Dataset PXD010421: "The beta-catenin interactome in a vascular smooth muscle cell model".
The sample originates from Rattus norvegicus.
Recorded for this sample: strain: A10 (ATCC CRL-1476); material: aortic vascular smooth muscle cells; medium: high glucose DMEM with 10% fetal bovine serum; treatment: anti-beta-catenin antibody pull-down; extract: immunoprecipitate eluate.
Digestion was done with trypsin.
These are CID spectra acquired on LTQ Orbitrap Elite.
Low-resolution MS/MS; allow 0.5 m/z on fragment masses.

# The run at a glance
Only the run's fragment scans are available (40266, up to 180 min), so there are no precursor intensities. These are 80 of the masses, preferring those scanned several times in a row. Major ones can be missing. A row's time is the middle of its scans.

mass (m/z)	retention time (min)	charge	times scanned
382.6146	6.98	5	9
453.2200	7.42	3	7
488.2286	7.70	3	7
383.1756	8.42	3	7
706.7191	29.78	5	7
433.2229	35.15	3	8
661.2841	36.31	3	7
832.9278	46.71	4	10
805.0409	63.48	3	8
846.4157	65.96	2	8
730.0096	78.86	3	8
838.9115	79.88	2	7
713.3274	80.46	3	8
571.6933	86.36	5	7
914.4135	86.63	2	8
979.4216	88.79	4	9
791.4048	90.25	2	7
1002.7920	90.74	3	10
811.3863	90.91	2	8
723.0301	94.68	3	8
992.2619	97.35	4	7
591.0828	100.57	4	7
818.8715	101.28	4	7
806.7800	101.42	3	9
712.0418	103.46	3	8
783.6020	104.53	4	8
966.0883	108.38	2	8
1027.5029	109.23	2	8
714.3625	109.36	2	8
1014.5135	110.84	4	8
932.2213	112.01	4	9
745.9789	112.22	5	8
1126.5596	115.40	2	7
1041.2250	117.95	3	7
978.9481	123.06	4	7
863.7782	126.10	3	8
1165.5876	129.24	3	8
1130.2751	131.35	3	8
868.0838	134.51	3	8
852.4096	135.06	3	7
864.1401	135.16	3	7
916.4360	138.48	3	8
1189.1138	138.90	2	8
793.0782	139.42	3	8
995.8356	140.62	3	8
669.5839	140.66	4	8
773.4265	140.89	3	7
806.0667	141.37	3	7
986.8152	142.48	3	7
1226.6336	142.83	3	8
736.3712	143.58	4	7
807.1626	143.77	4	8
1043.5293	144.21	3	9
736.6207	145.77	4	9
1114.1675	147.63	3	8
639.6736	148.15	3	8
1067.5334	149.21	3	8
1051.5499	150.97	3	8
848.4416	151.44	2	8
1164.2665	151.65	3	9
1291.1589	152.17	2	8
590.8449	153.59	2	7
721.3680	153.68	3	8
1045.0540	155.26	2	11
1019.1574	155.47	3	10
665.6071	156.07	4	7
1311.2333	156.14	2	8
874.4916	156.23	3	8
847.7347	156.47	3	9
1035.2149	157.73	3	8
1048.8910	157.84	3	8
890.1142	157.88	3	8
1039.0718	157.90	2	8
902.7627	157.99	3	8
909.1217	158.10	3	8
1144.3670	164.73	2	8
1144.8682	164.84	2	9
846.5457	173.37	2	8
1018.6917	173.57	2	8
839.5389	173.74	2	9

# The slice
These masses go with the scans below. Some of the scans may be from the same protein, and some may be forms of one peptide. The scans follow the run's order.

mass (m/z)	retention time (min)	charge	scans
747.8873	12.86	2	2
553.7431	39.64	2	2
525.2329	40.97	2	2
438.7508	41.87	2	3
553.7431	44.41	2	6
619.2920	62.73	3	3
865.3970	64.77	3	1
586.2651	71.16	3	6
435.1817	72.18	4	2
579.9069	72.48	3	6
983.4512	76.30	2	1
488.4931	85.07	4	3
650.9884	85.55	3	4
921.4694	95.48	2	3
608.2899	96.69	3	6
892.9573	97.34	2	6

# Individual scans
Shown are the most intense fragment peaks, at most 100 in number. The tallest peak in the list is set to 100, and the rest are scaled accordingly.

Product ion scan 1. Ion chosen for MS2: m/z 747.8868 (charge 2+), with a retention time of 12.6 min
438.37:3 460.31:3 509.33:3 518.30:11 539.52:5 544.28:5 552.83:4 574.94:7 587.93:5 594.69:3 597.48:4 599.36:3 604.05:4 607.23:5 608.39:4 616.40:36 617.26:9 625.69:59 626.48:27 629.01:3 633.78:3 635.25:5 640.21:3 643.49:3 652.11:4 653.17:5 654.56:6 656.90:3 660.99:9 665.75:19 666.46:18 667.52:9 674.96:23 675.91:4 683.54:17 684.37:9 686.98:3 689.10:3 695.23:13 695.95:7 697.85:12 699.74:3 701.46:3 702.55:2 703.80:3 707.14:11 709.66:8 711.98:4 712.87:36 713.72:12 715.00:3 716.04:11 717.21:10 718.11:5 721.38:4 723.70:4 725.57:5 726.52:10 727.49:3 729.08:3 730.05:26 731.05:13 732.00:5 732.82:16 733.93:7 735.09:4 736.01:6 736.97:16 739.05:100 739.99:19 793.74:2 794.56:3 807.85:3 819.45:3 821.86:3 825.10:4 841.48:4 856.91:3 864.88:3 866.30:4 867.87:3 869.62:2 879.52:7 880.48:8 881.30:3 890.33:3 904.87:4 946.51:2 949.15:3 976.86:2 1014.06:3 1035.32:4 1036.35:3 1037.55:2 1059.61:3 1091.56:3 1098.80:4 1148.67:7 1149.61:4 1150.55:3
Assigned peaks: 654.56 y5, 725.57 y6, 879.52 y8, 683.54 y12^2, 616.40 b5, 841.48 b8, 1148.67 b10, 599.36 b5-NH3, 518.30 b9^2 or y9^2, 625.69 b11^2 or y11^2, 739.05 precursor-H2O^2, 617.26 b5 iso1, 1149.61 b10 iso1
Suggested sequence: EDSQRPGAH[Carbamidomethyl]LTVK, likely, 70%; else anything else, long shot, 30%

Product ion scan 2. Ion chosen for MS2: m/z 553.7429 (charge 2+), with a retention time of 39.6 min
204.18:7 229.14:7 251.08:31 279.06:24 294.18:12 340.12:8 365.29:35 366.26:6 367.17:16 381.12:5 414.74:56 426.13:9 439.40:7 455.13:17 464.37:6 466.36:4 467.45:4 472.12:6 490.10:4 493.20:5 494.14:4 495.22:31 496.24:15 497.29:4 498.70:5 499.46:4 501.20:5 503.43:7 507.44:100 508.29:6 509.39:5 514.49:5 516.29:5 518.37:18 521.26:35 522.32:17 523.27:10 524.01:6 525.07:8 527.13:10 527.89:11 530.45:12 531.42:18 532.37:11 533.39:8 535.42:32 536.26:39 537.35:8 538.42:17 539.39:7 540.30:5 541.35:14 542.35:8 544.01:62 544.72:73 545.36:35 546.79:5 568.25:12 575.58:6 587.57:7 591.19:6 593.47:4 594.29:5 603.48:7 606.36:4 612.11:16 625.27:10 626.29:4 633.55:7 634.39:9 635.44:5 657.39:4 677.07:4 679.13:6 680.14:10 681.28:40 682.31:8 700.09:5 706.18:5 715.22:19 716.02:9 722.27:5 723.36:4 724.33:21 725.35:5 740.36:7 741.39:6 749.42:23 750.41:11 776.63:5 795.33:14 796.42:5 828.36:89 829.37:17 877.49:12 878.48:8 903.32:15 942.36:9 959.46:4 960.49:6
Assigned peaks: 204.18 y2, 367.17 y3, 495.22 y4, 681.28 y5, 828.36 y6, 414.74 y6^2, 279.06 b2, 426.13 b3, 612.11 b4, 740.36 b5, 903.32 b6, 960.49 b7, 722.27 b5-H2O, 942.36 b7-H2O, 251.08 a2, 544.72 precursor-H2O^2, 682.31 y5 iso1, 829.37 y6 iso1
Suggested sequence: DYFE[Carbamidomethyl]QYGK, very likely, 90%

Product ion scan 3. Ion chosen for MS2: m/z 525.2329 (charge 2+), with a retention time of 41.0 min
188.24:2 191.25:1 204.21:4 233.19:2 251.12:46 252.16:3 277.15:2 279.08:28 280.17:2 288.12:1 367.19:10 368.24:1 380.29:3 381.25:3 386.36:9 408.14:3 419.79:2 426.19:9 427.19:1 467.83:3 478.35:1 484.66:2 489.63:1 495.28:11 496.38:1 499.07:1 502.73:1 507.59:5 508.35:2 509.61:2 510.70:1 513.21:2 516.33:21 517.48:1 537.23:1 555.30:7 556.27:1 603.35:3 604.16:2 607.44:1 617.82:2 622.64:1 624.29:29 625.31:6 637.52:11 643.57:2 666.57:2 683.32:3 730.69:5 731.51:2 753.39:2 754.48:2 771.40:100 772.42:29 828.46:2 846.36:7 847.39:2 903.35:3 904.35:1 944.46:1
Relative to scan 2, this peptide measures about 57.02 Da lighter. Shared peaks include that scan's b2, b3, y2, y3 and y4. Moved by the same mass: that scan's b4 to 555.30, b5 to 683.32, b6 to 846.36, b7 to 903.35, y5 to 624.29.
Assigned peaks: 204.21 y2, 367.19 y3, 495.28 y4, 624.29 y5, 771.40 y6, 386.36 y6^2, 467.83 y7^2, 279.08 b2, 426.19 b3, 555.30 b4, 683.32 b5, 846.36 b6, 903.35 b7, 408.14 b3-H2O, 251.12 a2, 516.33 precursor-H2O^2, 368.24 y3 iso1, 427.19 b3 iso1, 496.38 y4 iso1, 556.27 b4 iso1, 625.31 y5 iso1, 772.42 y6 iso1, 847.39 b6 iso1, 904.35 b7 iso1
Suggested sequence: DYFEQYGK, near certain, 99%

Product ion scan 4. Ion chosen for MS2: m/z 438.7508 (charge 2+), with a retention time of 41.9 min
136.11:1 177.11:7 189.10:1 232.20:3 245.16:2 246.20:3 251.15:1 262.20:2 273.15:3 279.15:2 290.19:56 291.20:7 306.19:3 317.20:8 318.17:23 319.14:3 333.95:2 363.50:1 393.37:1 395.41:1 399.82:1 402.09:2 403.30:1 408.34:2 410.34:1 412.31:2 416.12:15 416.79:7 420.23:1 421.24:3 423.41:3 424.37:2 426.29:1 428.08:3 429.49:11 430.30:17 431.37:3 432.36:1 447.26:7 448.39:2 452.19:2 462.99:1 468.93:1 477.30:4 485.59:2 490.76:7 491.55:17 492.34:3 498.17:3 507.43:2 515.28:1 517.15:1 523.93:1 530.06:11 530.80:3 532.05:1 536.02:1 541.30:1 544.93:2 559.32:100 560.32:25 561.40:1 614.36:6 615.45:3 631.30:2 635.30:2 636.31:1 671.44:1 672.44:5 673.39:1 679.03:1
Assigned peaks: 246.20 y2, 317.20 y3, 430.30 y4, 559.32 y5, 672.44 y6, 318.17 b2, 447.26 b3, 631.30 b5, 412.31 y4-H2O, 177.11 a1, 290.19 a2, 431.37 y4 iso1, 448.39 b3 iso1, 673.39 y6 iso1
Suggested sequence: [Carbamidomethyl]-FIEIAAR, very likely, 85%; else anything else, long shot, 15%

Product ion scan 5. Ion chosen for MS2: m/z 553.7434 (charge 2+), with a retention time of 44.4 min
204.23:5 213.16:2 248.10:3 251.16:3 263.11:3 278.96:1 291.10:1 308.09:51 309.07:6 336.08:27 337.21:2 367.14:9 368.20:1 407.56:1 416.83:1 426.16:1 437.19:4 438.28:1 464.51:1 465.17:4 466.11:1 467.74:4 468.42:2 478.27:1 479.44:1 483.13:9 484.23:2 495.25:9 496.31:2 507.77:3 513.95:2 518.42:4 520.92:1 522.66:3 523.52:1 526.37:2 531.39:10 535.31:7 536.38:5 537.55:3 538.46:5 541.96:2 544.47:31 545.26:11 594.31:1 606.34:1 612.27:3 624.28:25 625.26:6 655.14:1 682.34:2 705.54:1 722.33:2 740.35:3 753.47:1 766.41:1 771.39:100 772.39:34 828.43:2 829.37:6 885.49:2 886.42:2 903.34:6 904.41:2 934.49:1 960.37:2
The same precursor as scan 2, but 5 min later. A modification may sit on another residue here, which would move the fragments between the two sites. Recurring here: that scan's b4, b5, b6, y2, y3 and y4.
Assigned peaks: 204.23 y2, 367.14 y3, 495.25 y4, 248.10 y4^2, 624.28 y5, 771.39 y6, 467.74 y7^2, 336.08 b2, 483.13 b3, 612.27 b4, 740.35 b5, 903.34 b6, 465.17 b3-H2O, 308.09 a2, 544.47 precursor-H2O^2, 368.20 y3 iso1, 466.11 b3-H2O iso1, 484.23 b3 iso1, 496.31 y4 iso1, 625.26 y5 iso1, 772.39 y6 iso1, 904.41 b6 iso1
Suggested sequence: [Carbamidomethyl]-DYFEQYGK, toss-up, 60%; else D[Carbamidomethyl]YFEQYGK, long shot, 30%; else anything else, long shot, 10%

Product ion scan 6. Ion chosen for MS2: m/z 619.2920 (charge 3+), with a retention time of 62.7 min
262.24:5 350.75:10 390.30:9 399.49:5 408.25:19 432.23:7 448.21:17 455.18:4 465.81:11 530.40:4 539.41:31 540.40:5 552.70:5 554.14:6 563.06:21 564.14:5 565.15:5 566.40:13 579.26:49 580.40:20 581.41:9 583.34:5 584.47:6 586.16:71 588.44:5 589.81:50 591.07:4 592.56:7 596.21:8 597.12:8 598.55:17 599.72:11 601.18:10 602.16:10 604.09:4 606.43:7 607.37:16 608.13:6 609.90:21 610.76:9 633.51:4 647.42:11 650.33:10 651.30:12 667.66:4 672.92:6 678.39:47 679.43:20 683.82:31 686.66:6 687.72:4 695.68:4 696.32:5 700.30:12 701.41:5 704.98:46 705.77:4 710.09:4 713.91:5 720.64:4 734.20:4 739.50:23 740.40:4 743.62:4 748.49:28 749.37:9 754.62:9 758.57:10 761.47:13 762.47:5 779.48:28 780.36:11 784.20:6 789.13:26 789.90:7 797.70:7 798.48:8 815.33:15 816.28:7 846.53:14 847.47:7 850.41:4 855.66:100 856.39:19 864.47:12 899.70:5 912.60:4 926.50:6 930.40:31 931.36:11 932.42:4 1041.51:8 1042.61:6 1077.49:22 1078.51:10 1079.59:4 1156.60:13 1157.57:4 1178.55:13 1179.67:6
Assigned peaks: 262.24 y2, 448.21 y4, 700.30 y6, 350.75 y6^2, 815.33 y7, 408.25 y7^2, 930.40 y8, 465.81 y8^2, 1077.49 y9, 539.41 y9^2, 1178.55 y10, 589.81 y10^2, 850.41 y15^2, 432.23 b4, 579.26 b5, 678.39 b6, 779.48 b7, 390.30 b7^2, 926.50 b8, 1041.51 b9, 1156.60 b10, 647.42 b11^2, 704.98 b12^2, 855.66 b15^2, 761.47 b7-H2O, 846.53 b15-H2O^2, 739.50 b13-H2O^2 or y13-H2O^2, 748.49 y13^2 or b13^2, 580.40 b5 iso1, 679.43 b6 iso1, 701.41 y6 iso1, 780.36 b7 iso1, 816.28 y7 iso1, 931.36 y8 iso1, 1042.61 b9 iso1, 1078.51 y9 iso1, 1157.57 b10 iso1, 1179.67 y10 iso1
Suggested sequence: RGFAFVTFDDHDSVDK, near certain, 99%

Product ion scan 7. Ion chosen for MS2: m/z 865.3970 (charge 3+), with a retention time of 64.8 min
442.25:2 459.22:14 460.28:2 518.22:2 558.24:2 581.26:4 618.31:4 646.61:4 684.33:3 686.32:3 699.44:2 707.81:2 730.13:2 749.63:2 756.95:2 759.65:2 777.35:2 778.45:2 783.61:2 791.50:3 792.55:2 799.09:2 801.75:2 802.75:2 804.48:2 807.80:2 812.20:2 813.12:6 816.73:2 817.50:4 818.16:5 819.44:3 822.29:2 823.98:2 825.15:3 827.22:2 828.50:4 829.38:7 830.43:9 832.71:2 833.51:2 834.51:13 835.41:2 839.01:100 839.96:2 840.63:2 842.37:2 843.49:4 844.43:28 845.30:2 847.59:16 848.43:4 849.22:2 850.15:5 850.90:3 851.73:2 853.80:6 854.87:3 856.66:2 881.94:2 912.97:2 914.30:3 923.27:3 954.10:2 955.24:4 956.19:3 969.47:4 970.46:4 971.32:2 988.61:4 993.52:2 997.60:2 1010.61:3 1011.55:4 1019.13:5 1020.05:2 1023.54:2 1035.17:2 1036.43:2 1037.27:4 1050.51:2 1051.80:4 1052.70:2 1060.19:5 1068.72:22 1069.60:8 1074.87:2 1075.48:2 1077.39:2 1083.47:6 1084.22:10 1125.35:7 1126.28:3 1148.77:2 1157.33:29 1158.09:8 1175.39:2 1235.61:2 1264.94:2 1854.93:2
Assigned peaks: 459.22 y4, 1075.48 y9, 618.31 y10^2, 955.24 y16^2, 1019.13 y17^2, 1083.47 y18^2, 1157.33 y19^2, 686.32 b5, 1068.72 b17^2, 844.43 a6, 460.28 y4 iso1
Suggested sequence: [Carbamidomethyl]-SHFEQWGTLTDC[Carbamidomethyl]VVM[Oxidation]RDPNTK, toss-up, 45%; else SH[Carbamidomethyl]FEQWGTLTDC[Carbamidomethyl]VVM[Oxidation]RDPNTK, long shot, 25%; else anything else, long shot, 30%

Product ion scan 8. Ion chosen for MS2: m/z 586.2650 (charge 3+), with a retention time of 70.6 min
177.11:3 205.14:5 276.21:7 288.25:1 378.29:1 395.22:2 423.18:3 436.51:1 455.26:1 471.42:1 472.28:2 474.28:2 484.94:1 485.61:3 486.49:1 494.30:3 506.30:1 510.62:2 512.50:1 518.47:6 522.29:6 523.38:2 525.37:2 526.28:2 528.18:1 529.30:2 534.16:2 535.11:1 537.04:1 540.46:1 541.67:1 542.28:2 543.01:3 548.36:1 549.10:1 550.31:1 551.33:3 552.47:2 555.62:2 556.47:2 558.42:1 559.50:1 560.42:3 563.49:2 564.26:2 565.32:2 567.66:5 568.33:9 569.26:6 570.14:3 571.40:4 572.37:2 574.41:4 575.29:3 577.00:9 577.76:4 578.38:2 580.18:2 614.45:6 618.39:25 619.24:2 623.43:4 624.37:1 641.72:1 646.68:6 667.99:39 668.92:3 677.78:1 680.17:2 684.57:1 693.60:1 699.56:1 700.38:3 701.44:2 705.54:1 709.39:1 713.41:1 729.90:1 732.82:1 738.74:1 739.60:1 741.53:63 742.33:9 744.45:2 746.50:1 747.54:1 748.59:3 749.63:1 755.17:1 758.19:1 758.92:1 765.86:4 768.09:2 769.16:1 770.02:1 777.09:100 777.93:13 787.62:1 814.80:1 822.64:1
Assigned peaks: none
Suggested sequence: not identified

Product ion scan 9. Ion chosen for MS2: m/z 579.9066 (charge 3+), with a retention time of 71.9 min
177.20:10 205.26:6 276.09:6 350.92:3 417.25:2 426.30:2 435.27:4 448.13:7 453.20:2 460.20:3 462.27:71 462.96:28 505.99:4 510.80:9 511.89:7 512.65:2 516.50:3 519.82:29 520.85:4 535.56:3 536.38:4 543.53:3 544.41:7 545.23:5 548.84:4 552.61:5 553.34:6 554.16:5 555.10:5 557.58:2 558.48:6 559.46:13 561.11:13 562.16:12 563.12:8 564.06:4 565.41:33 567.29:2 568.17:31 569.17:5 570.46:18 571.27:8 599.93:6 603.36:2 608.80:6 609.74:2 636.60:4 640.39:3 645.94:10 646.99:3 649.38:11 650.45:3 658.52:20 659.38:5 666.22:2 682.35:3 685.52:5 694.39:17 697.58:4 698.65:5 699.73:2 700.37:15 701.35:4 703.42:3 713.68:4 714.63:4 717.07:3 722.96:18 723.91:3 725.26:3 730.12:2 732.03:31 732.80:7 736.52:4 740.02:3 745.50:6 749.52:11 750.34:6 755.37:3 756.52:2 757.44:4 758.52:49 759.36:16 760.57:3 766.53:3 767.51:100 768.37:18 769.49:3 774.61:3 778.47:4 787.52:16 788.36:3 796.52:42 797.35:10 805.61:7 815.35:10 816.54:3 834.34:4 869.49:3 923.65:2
Relative to scan 6, this peptide measures about 118.16 Da lighter. Shared peaks include that scan's y6 and y7. Shifted by that mass, divided by the ion's charge: that scan's b12^2 to 645.94 (b11^2 here), b15^2 to 796.52 (b14^2 here).
Assigned peaks: 700.37 y6, 815.35 y7, 658.52 y11^2, 732.03 y12^2, 767.51 y13^2, 561.11 y14^3, 276.09 b3, 462.27 b8^2, 519.82 b9^2, 645.94 b11^2, 796.52 b14^2, 649.38 y11-H2O^2, 722.96 y12-H2O^2, 758.52 y13-H2O^2, 510.80 b9-H2O^2, 787.52 b14-H2O^2, 177.20 a2, 701.35 y6 iso1, 816.54 y7 iso1
Suggested sequence: GFAFVTFDDHDSVDK + a calcium ion in place of two protons (+37.947 Da) (site open), very likely, 90%

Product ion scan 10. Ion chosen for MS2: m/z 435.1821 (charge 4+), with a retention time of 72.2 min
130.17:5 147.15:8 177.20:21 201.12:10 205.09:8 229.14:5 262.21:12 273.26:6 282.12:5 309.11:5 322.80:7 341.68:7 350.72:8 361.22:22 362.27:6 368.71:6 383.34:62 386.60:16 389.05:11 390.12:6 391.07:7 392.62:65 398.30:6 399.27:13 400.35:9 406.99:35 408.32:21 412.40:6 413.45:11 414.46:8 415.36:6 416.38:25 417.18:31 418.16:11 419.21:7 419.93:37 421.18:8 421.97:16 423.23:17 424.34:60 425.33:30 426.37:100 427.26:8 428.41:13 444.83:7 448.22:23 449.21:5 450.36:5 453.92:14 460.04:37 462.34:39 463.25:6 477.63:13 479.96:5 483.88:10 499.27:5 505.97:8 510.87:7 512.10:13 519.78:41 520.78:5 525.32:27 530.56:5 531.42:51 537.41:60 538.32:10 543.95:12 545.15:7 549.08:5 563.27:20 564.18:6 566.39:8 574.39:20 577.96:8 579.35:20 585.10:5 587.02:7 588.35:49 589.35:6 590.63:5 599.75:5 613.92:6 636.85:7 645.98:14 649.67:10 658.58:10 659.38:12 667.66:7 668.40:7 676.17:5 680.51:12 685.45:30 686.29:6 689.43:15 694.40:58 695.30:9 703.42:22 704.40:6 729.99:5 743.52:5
The same neutral mass as scan 9, in a different charge state and at about the same time. Shared peaks include that scan's b8^2, b9^2, b11^2 and y11^2.
Assigned peaks: 147.15 y1, 262.21 y2, 361.22 y3, 448.22 y4, 563.27 y5, 408.32 y7^2, 658.58 y11^2, 512.10 y13^3, 205.09 b2, 423.23 b4, 462.34 b8^2, 519.78 b9^2, 588.35 b10^2, 645.98 b11^2, 689.43 b12^2, 579.35 b10-H2O^2, 362.27 y3 iso1, 449.21 y4 iso1, 564.18 y5 iso1
Suggested sequence: GFAFVTFDDHDSVDK plus a calcium ion in place of two protons (+37.947 Da), site not determined, very likely, 90%

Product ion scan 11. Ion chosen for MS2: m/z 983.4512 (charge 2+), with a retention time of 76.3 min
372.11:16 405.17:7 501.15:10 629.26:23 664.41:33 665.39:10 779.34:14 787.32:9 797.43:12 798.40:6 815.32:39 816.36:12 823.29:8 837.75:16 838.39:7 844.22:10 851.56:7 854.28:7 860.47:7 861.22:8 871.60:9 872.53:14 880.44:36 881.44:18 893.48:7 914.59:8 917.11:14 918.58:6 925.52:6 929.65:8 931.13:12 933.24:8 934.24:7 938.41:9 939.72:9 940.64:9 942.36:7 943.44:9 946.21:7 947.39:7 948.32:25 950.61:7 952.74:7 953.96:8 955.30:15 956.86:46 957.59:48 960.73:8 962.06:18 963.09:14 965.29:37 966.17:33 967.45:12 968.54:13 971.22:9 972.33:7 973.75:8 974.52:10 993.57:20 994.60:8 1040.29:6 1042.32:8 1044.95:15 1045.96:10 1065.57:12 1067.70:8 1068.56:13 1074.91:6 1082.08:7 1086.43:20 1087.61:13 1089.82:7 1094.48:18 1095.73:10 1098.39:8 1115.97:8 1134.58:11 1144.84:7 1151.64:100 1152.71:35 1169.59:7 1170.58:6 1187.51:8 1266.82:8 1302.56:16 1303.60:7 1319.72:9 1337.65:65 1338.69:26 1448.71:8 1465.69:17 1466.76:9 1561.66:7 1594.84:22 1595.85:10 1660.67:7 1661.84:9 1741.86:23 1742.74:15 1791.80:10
Assigned peaks: 405.17 y3, 664.41 y5, 779.34 y6, 880.44 y7, 993.57 y8, 1094.48 y9, 1151.64 y10, 1337.65 y11, 1465.69 y12, 1594.84 y13, 1741.86 y14, 871.60 y14^2, 372.11 b3, 501.15 b4, 629.26 b5, 815.32 b6, 872.53 b7, 1086.43 b9, 1187.51 b10, 1302.56 b11, 1561.66 b13, 1660.67 b14, 1791.80 b15, 1134.58 y10-NH3, 1319.72 y11-H2O, 1448.71 y12-NH3, 797.43 b6-H2O, 854.28 b7-H2O, 955.30 b8-H2O, 1068.56 b9-H2O, 1169.59 b10-H2O, 787.32 a6, 974.52 precursor-H2O^2, 665.39 y5 iso1, 816.36 b6 iso1, 881.44 y7 iso1, 994.60 y8 iso1, 1087.61 b9 iso1, 1152.71 y10 iso1, 1303.60 b11 iso1, 1338.69 y11 iso1, 1466.76 y12 iso1, 1595.85 y13 iso1, 1742.74 y14 iso1
Suggested sequence: SHFEQWGTLTDC[Carbamidomethyl]VVMR, near certain, 99%

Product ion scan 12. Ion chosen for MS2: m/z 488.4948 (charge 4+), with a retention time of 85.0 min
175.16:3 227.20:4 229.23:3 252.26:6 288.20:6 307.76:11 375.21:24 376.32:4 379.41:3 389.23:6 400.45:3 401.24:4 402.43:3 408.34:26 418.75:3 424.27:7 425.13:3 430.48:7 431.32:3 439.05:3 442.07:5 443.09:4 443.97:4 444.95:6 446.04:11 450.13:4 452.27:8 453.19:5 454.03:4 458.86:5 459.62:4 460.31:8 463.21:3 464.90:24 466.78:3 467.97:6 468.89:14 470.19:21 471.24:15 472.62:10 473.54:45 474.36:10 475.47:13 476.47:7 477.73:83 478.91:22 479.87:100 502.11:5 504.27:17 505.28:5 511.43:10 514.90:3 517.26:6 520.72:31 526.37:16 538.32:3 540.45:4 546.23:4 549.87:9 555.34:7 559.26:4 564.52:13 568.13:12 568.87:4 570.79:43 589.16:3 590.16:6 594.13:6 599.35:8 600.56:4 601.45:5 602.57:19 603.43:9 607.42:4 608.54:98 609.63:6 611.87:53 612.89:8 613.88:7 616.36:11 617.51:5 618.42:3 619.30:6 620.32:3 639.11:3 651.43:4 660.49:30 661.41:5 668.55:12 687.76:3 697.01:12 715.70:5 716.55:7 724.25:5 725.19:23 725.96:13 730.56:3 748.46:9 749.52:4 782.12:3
Assigned peaks: none
Suggested sequence: no confident match

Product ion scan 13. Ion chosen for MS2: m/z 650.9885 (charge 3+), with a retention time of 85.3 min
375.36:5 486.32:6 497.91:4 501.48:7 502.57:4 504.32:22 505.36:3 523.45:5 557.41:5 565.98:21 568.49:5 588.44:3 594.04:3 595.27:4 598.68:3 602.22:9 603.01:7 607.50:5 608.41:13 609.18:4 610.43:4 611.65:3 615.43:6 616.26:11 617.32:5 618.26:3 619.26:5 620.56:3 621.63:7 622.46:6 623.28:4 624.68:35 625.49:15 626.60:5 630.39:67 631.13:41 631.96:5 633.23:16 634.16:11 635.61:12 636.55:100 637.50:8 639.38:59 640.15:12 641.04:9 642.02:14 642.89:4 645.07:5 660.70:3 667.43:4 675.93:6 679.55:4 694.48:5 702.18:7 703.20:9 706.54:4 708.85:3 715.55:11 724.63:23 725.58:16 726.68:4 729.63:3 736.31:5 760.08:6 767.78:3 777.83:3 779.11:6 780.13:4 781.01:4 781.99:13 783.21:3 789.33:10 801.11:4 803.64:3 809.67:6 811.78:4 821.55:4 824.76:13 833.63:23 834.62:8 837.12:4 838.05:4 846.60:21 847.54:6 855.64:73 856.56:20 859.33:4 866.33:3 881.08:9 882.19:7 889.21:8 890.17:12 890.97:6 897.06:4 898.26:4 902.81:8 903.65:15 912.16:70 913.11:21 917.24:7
Assigned peaks: none
Suggested sequence: no confident match

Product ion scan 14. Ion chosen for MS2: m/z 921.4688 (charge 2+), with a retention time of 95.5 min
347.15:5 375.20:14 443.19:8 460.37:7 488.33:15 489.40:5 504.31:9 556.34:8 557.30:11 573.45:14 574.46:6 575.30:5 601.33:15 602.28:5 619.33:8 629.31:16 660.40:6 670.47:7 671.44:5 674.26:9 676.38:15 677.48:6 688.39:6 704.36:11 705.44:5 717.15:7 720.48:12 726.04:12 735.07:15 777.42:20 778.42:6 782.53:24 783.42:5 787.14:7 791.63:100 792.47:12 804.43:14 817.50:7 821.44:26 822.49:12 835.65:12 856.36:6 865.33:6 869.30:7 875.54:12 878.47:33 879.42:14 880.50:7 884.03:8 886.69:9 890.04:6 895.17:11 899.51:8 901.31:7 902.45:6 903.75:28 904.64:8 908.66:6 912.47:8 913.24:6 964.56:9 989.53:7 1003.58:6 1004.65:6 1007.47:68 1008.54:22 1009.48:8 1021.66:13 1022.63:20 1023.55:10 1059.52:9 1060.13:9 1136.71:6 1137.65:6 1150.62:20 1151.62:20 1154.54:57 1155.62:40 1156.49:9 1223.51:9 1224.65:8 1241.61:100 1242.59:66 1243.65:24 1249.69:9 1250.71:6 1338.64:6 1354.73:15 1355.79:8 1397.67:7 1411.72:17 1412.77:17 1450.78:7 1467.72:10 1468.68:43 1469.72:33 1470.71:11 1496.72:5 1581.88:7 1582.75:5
Assigned peaks: 375.20 y3, 504.31 y4, 619.33 y5, 720.48 y6, 821.44 y7, 1007.47 y8, 1154.54 y9, 1241.61 y10, 1354.73 y11, 1411.72 y12, 1468.68 y13, 735.07 y13^2, 1581.88 y14, 791.63 y14^2, 488.33 b5, 688.39 b7, 835.65 b8, 1021.66 b9, 1338.64 b12, 1467.72 b13, 804.43 y7-NH3, 989.53 y8-H2O, 1136.71 y9-H2O, 726.04 y13-H2O^2, 782.53 y14-H2O^2, 670.47 b7-H2O, 817.50 b8-H2O, 1003.58 b9-H2O, 460.37 a5, 573.45 a6, 660.40 a7, 601.33 b6 or y5-H2O, 912.47 precursor-H2O^2, 489.40 b5 iso1, 822.49 y7 iso1, 1008.54 y8 iso1, 1155.62 y9 iso1, 1242.59 y10 iso1, 1355.79 y11 iso1, 1412.77 y12 iso1, 1469.72 y13 iso1, 1582.75 y14 iso1
Suggested sequence: LFIGGLSFE[Carbamidomethyl]TTDESLR, likely, 70%; else LFIGGLSFETTD[Carbamidomethyl]ESLR, long shot, 5%; else anything else, long shot, 25%

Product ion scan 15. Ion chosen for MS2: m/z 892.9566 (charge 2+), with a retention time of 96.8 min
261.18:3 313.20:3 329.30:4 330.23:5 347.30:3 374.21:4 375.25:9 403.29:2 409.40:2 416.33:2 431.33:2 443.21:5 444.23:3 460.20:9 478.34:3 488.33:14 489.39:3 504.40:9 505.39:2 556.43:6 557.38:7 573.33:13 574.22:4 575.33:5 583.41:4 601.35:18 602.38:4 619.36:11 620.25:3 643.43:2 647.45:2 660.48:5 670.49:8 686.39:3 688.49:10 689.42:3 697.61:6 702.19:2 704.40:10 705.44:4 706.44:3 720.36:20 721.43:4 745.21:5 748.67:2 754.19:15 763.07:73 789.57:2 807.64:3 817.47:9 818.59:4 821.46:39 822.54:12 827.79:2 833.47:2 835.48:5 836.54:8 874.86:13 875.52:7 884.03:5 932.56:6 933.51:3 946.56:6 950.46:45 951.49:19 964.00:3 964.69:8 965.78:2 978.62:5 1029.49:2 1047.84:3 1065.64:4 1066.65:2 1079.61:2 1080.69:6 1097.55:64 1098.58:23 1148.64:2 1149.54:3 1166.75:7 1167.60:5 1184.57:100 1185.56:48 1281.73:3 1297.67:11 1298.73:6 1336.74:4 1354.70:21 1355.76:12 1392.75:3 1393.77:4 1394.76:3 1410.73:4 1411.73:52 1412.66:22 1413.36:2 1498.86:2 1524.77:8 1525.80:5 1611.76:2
Assigned peaks: 375.25 y3, 504.40 y4, 619.36 y5, 720.36 y6, 821.46 y7, 950.46 y8, 1097.55 y9, 1184.57 y10, 1297.67 y11, 1354.70 y12, 1411.73 y13, 1524.77 y14, 763.07 y14^2, 836.54 y15^2, 261.18 b2, 374.21 b3, 431.33 b4, 488.33 b5, 688.49 b7, 835.48 b8, 964.69 b9, 1065.64 b10, 1166.75 b11, 1281.73 b12, 1410.73 b13, 932.56 y8-H2O, 1079.61 y9-H2O, 1336.74 y12-H2O, 754.19 y14-H2O^2, 583.41 b6-H2O, 670.49 b7-H2O, 817.47 b8-H2O, 946.56 b9-H2O, 1148.64 b11-H2O, 1392.75 b13-H2O, 403.29 a4, 460.20 a5, 573.33 a6, 660.48 a7, 601.35 b6 or y5-H2O, 884.03 precursor-H2O^2, 489.39 b5 iso1, 505.39 y4 iso1, 620.25 y5 iso1, 689.42 b7 iso1, 721.43 y6 iso1, 818.59 b8-H2O iso1, 822.54 y7 iso1, 951.49 y8 iso1, 965.78 b9 iso1, 1066.65 b10 iso1, 1098.58 y9 iso1, 1185.56 y10 iso1, 1298.73 y11 iso1, 1355.76 y12 iso1, 1412.66 y13 iso1, 1525.80 y14 iso1
Suggested sequence: LFIGGLSFETTDESLR, near certain, 99%

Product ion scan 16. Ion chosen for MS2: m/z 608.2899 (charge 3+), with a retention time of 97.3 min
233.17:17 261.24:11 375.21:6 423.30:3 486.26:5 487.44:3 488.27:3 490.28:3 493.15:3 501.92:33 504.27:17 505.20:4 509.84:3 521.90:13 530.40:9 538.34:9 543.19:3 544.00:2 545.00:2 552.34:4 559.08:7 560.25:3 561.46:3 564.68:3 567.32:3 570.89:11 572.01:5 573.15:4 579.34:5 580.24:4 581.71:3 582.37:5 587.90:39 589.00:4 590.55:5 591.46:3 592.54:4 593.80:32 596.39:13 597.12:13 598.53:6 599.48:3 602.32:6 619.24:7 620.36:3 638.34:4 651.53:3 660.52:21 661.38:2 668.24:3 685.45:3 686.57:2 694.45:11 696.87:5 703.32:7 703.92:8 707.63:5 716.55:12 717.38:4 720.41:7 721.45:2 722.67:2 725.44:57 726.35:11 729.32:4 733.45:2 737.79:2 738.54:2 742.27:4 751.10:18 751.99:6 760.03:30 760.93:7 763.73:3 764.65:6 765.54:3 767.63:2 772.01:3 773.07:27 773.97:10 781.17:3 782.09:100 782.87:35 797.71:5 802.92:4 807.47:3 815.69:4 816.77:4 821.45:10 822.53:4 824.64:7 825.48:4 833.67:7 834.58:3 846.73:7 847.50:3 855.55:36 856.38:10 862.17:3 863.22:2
Assigned peaks: none
Suggested sequence: unidentified

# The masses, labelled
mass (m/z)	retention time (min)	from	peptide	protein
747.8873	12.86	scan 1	EDSQRPGAH[Carbamidomethyl]LTVK (uncertain)	Hnrnpa1, if the peptide is right
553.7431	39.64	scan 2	DYFE[Carbamidomethyl]QYGK	Hnrnpa1
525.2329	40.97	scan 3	DYFEQYGK	Hnrnpa1
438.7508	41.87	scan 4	[Carbamidomethyl]-FIEIAAR	Hnrnpu
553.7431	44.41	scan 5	[Carbamidomethyl]-DYFEQYGK (site uncertain)	Hnrnpa1
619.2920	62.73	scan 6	RGFAFVTFDDHDSVDK	Hnrnpa1
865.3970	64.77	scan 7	[Carbamidomethyl]-SHFEQWGTLTDC[Carbamidomethyl]VVM[Oxidation]RDPNTK (only a guess)	Hnrnpa1, if the peptide is right
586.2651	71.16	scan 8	no label	-
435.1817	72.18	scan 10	GFAFVTFDDHDSVDK + a calcium ion in place of two protons (+37.947 Da) (site open)	Hnrnpa1
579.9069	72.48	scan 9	GFAFVTFDDHDSVDK with a calcium ion in place of two protons (+37.947 Da); the site is not settled	Hnrnpa1
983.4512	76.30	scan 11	SHFEQWGTLTDC[Carbamidomethyl]VVMR	Hnrnpa1
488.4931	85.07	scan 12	no label	-
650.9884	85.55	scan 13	no label	-
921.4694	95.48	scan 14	LFIGGLSFE[Carbamidomethyl]TTDESLR (uncertain)	Hnrnpa1, if the peptide is right
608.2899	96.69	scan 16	no label	-
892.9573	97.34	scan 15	LFIGGLSFETTDESLR	Hnrnpa1

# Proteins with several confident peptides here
- Scans 2, 3, 5, 6, 9, 10, 11 and 15: 5 peptides of Heterogeneous nuclear ribonucleoprotein A1 (Hnrnpa1, P04256). These scans cover residues 16-47, 123-130 and 146-161 of its 320 residues. Scans 1, 7 and 14 may belong here too.